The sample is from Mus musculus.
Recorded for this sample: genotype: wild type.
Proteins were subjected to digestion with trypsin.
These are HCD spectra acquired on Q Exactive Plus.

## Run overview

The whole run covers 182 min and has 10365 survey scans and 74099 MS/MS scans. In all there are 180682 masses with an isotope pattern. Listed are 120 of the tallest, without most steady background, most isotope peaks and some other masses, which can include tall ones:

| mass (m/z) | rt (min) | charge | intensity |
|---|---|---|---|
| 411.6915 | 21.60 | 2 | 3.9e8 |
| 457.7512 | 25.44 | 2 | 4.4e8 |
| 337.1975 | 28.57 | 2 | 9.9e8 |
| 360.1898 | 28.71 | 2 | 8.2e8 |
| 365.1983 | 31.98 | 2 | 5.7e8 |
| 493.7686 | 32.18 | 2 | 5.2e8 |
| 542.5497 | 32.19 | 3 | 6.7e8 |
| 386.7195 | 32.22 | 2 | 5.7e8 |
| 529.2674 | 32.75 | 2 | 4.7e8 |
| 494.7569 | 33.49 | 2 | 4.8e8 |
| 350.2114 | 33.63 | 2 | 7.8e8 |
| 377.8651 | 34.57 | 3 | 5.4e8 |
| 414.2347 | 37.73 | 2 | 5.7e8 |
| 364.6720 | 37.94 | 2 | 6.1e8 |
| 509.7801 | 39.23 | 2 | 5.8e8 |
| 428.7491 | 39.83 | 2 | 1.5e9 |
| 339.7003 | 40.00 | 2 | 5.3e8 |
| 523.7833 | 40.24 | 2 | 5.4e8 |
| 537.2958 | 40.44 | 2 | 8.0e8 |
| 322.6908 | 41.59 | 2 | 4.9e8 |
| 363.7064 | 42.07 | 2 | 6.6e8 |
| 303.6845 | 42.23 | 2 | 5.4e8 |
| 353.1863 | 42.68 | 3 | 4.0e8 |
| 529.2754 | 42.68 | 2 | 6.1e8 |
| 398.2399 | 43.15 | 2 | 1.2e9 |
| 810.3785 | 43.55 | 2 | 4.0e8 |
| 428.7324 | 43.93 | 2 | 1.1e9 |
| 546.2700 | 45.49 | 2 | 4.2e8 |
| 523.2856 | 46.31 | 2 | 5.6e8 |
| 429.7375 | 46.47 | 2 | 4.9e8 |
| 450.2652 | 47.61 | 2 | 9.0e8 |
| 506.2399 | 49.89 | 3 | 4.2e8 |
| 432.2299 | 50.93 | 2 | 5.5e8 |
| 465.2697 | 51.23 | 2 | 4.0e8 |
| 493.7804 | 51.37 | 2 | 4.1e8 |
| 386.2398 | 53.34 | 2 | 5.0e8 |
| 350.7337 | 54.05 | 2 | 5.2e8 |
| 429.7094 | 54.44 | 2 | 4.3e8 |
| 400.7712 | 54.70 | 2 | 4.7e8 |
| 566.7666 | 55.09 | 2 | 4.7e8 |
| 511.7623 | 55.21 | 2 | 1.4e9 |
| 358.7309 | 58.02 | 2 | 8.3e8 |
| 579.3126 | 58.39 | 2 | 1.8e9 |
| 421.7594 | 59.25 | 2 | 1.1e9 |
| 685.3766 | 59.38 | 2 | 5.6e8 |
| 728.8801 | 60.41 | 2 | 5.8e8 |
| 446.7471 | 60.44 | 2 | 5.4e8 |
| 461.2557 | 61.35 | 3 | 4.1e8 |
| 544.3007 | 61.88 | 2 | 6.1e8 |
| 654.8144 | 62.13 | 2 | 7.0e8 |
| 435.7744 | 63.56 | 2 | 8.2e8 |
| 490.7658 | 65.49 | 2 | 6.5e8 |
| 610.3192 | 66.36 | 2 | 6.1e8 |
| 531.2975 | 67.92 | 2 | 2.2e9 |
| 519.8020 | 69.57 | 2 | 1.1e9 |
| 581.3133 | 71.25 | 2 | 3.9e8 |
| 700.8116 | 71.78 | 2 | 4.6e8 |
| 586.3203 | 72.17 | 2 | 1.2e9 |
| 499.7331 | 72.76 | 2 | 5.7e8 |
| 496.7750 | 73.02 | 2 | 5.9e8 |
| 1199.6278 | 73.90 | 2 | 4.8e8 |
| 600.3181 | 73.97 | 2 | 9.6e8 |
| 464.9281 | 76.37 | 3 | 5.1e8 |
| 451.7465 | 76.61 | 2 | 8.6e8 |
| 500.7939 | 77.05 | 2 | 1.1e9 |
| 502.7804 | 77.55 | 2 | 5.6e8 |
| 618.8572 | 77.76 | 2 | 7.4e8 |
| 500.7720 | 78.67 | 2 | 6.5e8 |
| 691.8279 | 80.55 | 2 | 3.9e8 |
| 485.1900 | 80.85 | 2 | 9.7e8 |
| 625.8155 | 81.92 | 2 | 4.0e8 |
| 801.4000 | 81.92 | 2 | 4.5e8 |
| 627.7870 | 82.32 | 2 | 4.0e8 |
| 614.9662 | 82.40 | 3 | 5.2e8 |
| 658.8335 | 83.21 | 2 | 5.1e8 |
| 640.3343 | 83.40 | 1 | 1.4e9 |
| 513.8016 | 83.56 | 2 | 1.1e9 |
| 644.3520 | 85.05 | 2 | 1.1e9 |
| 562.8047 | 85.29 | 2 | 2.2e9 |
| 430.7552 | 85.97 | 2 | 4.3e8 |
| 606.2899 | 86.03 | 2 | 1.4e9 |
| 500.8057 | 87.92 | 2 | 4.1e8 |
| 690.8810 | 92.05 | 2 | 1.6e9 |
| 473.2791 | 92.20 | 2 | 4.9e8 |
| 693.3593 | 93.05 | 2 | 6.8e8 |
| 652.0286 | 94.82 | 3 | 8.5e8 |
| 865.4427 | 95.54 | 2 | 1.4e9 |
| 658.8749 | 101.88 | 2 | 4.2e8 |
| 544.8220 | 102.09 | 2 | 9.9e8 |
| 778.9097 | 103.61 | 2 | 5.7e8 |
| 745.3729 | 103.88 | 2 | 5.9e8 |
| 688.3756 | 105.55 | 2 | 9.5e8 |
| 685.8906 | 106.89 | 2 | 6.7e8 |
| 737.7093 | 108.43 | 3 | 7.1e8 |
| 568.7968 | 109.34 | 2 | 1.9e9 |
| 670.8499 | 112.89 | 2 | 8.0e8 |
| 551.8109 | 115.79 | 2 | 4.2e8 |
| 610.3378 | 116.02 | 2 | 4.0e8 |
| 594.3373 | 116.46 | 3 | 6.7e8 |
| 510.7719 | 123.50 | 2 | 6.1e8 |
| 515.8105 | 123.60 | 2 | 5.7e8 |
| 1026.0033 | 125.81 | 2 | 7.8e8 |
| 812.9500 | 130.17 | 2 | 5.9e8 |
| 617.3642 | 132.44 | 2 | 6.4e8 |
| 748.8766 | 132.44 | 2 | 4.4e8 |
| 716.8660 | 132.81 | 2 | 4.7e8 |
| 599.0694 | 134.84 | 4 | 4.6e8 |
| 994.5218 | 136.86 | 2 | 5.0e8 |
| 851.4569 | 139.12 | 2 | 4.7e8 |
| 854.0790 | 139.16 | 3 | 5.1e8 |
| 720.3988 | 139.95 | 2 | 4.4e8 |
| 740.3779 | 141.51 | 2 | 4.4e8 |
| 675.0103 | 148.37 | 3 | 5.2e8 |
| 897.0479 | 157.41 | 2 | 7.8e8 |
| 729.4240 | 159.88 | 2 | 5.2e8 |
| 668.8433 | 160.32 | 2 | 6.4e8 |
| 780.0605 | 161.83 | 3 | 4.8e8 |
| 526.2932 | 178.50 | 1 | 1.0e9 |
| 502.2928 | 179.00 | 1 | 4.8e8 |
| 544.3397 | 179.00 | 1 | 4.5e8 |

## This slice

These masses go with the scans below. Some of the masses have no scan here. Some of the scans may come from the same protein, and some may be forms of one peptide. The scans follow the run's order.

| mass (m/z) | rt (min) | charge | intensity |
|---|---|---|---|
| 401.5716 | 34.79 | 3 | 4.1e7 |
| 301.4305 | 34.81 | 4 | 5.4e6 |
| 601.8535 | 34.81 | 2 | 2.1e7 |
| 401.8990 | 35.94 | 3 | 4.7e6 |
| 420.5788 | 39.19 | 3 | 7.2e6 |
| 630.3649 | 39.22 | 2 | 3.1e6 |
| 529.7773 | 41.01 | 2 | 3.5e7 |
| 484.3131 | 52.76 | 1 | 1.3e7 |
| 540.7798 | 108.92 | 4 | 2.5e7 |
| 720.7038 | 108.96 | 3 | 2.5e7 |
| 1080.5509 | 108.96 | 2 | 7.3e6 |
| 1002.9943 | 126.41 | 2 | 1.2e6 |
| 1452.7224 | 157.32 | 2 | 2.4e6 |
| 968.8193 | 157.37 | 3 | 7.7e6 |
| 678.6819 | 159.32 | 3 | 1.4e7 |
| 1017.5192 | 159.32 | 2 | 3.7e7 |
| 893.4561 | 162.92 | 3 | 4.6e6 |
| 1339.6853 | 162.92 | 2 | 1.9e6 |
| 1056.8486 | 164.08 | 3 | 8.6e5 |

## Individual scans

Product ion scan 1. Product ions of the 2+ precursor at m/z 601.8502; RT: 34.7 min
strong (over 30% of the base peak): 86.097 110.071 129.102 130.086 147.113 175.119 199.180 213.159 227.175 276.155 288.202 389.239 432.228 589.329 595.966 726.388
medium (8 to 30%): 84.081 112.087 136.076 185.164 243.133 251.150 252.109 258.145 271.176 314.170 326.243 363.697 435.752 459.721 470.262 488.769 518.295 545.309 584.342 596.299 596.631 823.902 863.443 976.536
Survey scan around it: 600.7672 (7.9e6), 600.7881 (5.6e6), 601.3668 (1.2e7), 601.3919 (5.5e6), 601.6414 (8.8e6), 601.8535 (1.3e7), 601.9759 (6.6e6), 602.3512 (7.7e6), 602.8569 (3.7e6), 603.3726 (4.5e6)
Annotation:
mz,ion
147.113,y(1)
518.295,y(5)
589.329,y(6)
726.388,y(7)
363.697,y(7)(2+)
863.443,y(8)
432.228,y(8)(2+)
976.536,y(9)
488.769,y(9)(2+)
545.309,y(10)(2+)
227.175,b(2)
435.752,b(8)(2+)
129.102,y(1)-H2O
130.086,y(1)-NH3
470.262,b(9)-H2O(2+)
199.180,a(2)
251.150,int LH
84.081,immonium K-NH3
86.097,immonium L/I
110.071,immonium H
Peptide candidates:
* ILLHHAANSVK: strong

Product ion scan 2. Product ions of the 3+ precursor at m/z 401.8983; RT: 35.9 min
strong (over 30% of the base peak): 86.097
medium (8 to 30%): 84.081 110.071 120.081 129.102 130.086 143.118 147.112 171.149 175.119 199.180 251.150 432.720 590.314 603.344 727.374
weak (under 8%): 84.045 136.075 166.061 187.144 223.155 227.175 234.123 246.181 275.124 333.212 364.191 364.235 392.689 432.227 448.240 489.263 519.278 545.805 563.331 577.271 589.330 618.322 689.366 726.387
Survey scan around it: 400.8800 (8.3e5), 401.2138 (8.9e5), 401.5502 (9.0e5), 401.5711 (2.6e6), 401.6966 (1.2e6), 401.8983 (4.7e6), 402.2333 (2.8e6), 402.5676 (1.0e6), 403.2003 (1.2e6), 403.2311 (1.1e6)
Against scan 1, this peptide measures about 0.99 Da heavier. The peaks in common include scan 1's b(2) and y(1). Shifted by that mass, divided by the ion's charge: scan 1's y(5) to 519.278, y(6) to 590.314, y(7) to 727.374, y(7)(2+) to 364.191, y(8)(2+) to 432.720.
Annotation:
mz,ion
147.112,y(1)
246.181,y(2)
333.212,y(3)
448.240,y(4)
519.278,y(5)
590.314,y(6)
727.374,y(7)
364.191,y(7)(2+)
432.720,y(8)(2+)
489.263,y(9)(2+)
545.805,y(10)(2+)
227.175,b(2)
129.102,y(1)-H2O
130.086,y(1)-NH3
199.180,a(2)
223.155,int LH-CO
251.150,int LH
275.124,int HH
364.235,int LLH
84.081,immonium K-NH3
86.097,immonium L/I
110.071,immonium H
Peptide candidates:
* ILLHHAAN[Deamidated]SVK: very strong

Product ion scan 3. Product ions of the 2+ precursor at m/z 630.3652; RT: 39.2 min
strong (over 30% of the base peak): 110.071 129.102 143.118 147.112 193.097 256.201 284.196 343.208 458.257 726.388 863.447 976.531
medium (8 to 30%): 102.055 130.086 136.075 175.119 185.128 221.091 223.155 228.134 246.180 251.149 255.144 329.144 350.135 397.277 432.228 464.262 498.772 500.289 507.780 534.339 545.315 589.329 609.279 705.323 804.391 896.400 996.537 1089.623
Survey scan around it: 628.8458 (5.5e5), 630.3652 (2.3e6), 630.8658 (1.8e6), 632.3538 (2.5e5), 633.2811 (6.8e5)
Relative to scan 1, this peptide measures about 57.03 Da heavier. The peaks in common include that scan's y(1), y(6), y(7), y(8), y(8)(2+), y(9) and y(10)(2+). Moved by the same mass, divided by the ion's charge: that scan's b(8)(2+) to 464.262.
Annotation:
mz,ion
147.112,y(1)
246.180,y(2)
589.329,y(6)
726.388,y(7)
863.447,y(8)
432.228,y(8)(2+)
976.531,y(9)
1089.623,y(10)
545.315,y(10)(2+)
284.196,b(2)
397.277,b(3)
534.339,b(4)
464.262,b(8)(2+)
507.780,b(9)(2+)
129.102,y(1)-H2O
130.086,y(1)-NH3
996.537,b(9)-H2O
498.772,b(9)-H2O(2+)
143.118,a(1)
256.201,a(2)
223.155,int LH-CO
251.149,int LH
110.071,immonium H
Peptide candidates:
* [Carbamidomethyl]-ILLHHAANSVK: strong

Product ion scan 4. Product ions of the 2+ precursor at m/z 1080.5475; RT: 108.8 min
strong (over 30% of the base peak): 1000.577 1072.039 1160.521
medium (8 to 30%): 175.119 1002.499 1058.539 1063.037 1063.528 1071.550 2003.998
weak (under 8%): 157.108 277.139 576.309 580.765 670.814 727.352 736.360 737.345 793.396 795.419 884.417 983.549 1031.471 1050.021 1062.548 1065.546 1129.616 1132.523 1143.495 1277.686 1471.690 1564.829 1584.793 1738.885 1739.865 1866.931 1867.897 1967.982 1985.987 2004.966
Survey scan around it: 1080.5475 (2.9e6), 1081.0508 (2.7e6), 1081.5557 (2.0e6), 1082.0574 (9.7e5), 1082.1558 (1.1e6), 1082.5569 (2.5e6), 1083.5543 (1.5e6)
Annotation:
mz,ion
175.119,y(1)
576.309,y(5)
1000.577,y(9)
1129.616,y(10)
1738.885,y(16)
1866.931,y(17)
2003.998,y(18)
1002.499,y(18)(2+)
737.345,b(7)
884.417,b(8)
1031.471,b(9)
1160.521,b(10)
580.765,b(10)(2+)
1471.690,b(13)
736.360,b(13)(2+)
1584.793,b(14)
1985.987,b(18)
157.108,y(1)-H2O
983.549,y(9)-NH3
277.139,b(2)-NH3
1143.495,b(10)-NH3
670.814,b(12)-H2O(2+)
727.352,b(13)-H2O(2+)
1867.897,b(17)-NH3
1967.982,b(18)-H2O
1132.523,a(10)
1071.550,prec-H2O(2+)
1072.039,prec-NH3(2+)
Peptide candidates:
* RHQSGGNFFEPTLLSNVTR: very strong

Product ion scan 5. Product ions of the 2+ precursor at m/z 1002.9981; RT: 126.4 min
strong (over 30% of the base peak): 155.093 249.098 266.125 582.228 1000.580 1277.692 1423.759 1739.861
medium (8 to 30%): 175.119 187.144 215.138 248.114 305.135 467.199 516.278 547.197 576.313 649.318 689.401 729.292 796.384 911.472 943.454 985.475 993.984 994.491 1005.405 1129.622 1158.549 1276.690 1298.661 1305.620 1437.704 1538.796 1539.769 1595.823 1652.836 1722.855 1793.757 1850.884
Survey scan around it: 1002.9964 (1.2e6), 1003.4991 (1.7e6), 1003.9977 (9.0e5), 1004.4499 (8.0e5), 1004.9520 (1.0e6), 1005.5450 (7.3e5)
Relative to scan 4, the neutral mass is about 155.10 Da lighter. Shared peaks include that scan's y(1), y(5), y(9) and y(10). Shifted by that mass: that scan's b(10) to 1005.405 (b(9) here).
Annotation:
mz,ion
175.119,y(1)
576.313,y(5)
689.401,y(6)
1000.580,y(9)
1129.622,y(10)
1276.690,y(11)
1423.759,y(12)
1538.796,y(13)
1595.823,y(14)
1652.836,y(15)
1739.861,y(16)
266.125,b(2)
467.199,b(5)
582.228,b(6)
729.292,b(7)
1005.405,b(9)
1850.884,y(17)-NH3
248.114,b(2)-H2O
249.098,b(2)-NH3
993.984,prec-H2O(2+)
994.491,prec-NH3(2+)
187.144,int TL-CO
215.138,int TL
1277.692,y(11) isotope
Peptide candidates:
* HQSGGN[Deamidated]FFEPTLLSNVTR: very strong

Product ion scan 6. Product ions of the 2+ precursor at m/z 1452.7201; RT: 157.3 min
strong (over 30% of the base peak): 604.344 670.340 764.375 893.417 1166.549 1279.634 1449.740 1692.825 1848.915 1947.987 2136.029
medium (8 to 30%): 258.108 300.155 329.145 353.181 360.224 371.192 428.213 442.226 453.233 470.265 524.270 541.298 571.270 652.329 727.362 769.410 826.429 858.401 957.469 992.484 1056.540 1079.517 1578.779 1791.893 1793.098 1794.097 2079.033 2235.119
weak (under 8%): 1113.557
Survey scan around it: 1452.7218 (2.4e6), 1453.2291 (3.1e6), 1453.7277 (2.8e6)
Annotation:
mz,ion
360.224,y(4)
604.344,y(6)
764.375,y(7)
893.417,y(8)
992.484,y(9)
1079.517,y(10)
1166.549,y(11)
1279.634,y(12)
1449.740,y(14)
1578.779,y(15)
1692.825,y(16)
1791.893,y(17)
1848.915,y(18)
1947.987,y(19)
2079.033,y(20)
2136.029,y(21)
2235.119,y(22)
300.155,b(3)
428.213,b(4)
541.298,b(5)
670.340,b(6)
769.410,b(7)
826.429,b(8)
957.469,b(9)
1056.540,b(10)
1113.557,b(11)
524.270,b(5)-NH3
652.329,b(6)-H2O
258.108,int EQ
329.145,int AEQ
353.181,int EQL-H2O
371.192,int EQL
442.226,int AEQL
Peptide candidates:
* VAEQLEVGMVGVNEGLISSVEC[Carbamidomethyl]PFGGVK: strong

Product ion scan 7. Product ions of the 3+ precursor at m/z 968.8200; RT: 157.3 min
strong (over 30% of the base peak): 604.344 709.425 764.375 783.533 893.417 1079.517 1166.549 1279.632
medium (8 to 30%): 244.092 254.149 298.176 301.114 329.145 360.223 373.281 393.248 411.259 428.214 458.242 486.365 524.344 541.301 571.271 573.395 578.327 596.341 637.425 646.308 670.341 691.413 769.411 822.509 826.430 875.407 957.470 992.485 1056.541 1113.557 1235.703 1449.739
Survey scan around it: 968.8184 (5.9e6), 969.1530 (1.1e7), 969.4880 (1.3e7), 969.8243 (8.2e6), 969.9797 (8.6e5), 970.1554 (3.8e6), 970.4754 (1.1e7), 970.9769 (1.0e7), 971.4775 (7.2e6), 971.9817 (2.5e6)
The same neutral mass as scan 6, at another charge and at about the same time. The peaks in common include that scan's y(6), y(7), y(8), y(9), y(10), y(11), y(12) and y(14).
Annotation:
mz,ion
360.223,y(4)
254.149,y(5)(2+)
604.344,y(6)
764.375,y(7)
893.417,y(8)
992.485,y(9)
1079.517,y(10)
1166.549,y(11)
1279.632,y(12)
1449.739,y(14)
428.214,b(4)
541.301,b(5)
670.341,b(6)
769.411,b(7)
826.430,b(8)
957.470,b(9)
1056.541,b(10)
1113.557,b(11)
875.407,y(8)-H2O
244.092,int NE
301.114,int NEG
329.145,int AEQ
458.242,int PFGGV
Peptide candidates:
* VAEQLEVGMVGVNEGLISSVEC[Carbamidomethyl]PFGGVK: very strong

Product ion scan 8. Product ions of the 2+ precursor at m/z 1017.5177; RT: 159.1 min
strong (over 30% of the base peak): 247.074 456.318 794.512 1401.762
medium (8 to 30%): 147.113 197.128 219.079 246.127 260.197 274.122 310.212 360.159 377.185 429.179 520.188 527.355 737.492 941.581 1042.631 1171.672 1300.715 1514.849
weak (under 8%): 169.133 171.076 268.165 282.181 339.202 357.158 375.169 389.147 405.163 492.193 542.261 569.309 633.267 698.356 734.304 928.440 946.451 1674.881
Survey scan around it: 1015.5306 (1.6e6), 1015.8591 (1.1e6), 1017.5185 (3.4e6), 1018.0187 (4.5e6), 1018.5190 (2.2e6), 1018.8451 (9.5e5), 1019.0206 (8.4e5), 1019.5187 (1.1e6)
Annotation:
mz,ion
147.113,y(1)
260.197,y(2)
456.318,y(4)
527.355,y(5)
737.492,y(7)
794.512,y(8)
941.581,y(9)
1042.631,y(10)
1171.672,y(11)
1300.715,y(12)
1401.762,y(13)
1514.849,y(14)
1674.881,y(15)
247.074,b(2)
360.159,b(3)
520.188,b(4)
633.267,b(5)
219.079,a(2)
492.193,a(4)
169.133,int PV-CO
197.128,int PV
246.127,int LC[Carbamidomethyl]-CO
268.165,int GPL
274.122,int LC[Carbamidomethyl]
282.181,int PLA
310.212,int PVI
339.202,int GPLA
357.158,int C[Carbamidomethyl]IT-H2O
375.169,int C[Carbamidomethyl]IT
405.163,int MLC[Carbamidomethyl]
Peptide candidates:
* DMLC[Carbamidomethyl]ITEETFGPLAPVIK: very strong

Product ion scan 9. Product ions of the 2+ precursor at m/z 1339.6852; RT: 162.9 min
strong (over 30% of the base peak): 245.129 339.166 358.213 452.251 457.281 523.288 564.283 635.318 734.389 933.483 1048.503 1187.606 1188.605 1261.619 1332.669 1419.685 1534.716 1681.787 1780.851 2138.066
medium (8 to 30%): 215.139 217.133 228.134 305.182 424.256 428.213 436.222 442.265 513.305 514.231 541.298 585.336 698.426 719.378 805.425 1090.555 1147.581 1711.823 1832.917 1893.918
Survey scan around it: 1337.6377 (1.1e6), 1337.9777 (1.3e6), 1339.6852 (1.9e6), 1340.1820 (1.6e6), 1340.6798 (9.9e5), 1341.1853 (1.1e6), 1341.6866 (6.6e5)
Annotation:
mz,ion
305.182,y(3)
436.222,y(4)
564.283,y(6)
635.318,y(7)
734.389,y(8)
805.425,y(9)
933.483,y(10)
1048.503,y(11)
1147.581,y(12)
1261.619,y(13)
1332.669,y(14)
1419.685,y(15)
1534.716,y(16)
1681.787,y(17)
1780.851,y(18)
1893.918,y(19)
2138.066,y(21)
541.298,b(6)
339.166,b(4)-H2O
452.251,b(5)-H2O
523.288,b(6)-H2O
215.139,a(2)
513.305,a(6)
217.133,int PF-CO
228.134,int LGG
245.129,int PF
358.213,int PFI
457.281,int PFIV
719.378,int PFIVFD
Peptide candidates:
* ELGGLAPFIVFDSANVDQAVAGAMASK: very strong

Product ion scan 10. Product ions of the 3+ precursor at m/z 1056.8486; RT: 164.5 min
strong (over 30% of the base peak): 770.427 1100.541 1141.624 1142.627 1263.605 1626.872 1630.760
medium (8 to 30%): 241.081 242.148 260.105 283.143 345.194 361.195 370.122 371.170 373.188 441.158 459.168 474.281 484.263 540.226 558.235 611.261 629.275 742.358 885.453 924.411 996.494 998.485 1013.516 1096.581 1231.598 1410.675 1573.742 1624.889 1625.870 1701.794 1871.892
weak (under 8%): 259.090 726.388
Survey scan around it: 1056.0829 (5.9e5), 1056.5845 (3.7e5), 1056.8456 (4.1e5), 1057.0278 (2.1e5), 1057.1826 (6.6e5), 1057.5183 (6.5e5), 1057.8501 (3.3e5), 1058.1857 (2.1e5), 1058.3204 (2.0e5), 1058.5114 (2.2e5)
Annotation:
mz,ion
361.195,y(2)
474.281,y(3)
770.427,y(6)
885.453,y(7)
1013.516,y(8)
1100.541,y(9)
1263.605,y(10)
1410.675,y(11)
1573.742,y(12)
1630.760,y(13)
1701.794,y(14)
1871.892,y(16)
259.090,b(2)
459.168,b(4)
558.235,b(5)
629.275,b(6)
742.358,b(7)
998.485,b(10)
996.494,y(8)-NH3
241.081,b(2)-H2O
370.122,b(3)-H2O
441.158,b(4)-H2O
540.226,b(5)-H2O
611.261,b(6)-H2O
242.148,int QI
Peptide candidates:
* EEEAVAIANAAEVGLAGYFYSQDPAQIWR: very strong

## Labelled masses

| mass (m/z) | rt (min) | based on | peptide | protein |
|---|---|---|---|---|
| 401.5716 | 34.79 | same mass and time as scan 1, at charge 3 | ILLHHAANSVK | Aldh5a1 |
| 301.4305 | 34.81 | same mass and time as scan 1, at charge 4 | ILLHHAANSVK | Aldh5a1 |
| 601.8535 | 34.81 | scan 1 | ILLHHAANSVK | Aldh5a1 |
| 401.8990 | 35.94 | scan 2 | ILLHHAAN[Deamidated]SVK | Aldh5a1 |
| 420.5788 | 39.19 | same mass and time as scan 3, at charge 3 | [Carbamidomethyl]-ILLHHAANSVK | Aldh5a1 |
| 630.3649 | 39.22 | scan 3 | [Carbamidomethyl]-ILLHHAANSVK | Aldh5a1 |
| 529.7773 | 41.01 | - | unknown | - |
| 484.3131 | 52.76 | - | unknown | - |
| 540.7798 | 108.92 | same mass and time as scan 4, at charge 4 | RHQSGGNFFEPTLLSNVTR | Aldh5a1 |
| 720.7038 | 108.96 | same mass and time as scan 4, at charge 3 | RHQSGGNFFEPTLLSNVTR | Aldh5a1 |
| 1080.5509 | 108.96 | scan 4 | RHQSGGNFFEPTLLSNVTR | Aldh5a1 |
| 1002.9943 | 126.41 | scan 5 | HQSGGN[Deamidated]FFEPTLLSNVTR | Aldh5a1 |
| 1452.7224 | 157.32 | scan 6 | VAEQLEVGMVGVNEGLISSVEC[Carbamidomethyl]PFGGVK | Aldh5a1 |
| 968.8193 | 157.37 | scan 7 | VAEQLEVGMVGVNEGLISSVEC[Carbamidomethyl]PFGGVK | Aldh5a1 |
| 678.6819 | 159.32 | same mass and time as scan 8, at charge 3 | DMLC[Carbamidomethyl]ITEETFGPLAPVIK | Aldh5a1 |
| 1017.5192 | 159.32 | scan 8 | DMLC[Carbamidomethyl]ITEETFGPLAPVIK | Aldh5a1 |
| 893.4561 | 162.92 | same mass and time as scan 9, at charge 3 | ELGGLAPFIVFDSANVDQAVAGAMASK | Aldh5a1 |
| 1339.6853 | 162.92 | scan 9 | ELGGLAPFIVFDSANVDQAVAGAMASK | Aldh5a1 |
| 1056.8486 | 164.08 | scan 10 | EEEAVAIANAAEVGLAGYFYSQDPAQIWR | Aldh5a1 |

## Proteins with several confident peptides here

- Scans 1, 2, 3, 4, 5, 6, 7, 8, 9 and 10: 7 peptides of Succinate-semialdehyde dehydrogenase, mitochondrial (Aldh5a1, Q8BWF0). These scans cover residues 279-289, 294-320, 400-436 and 440-496 of its 523 residues.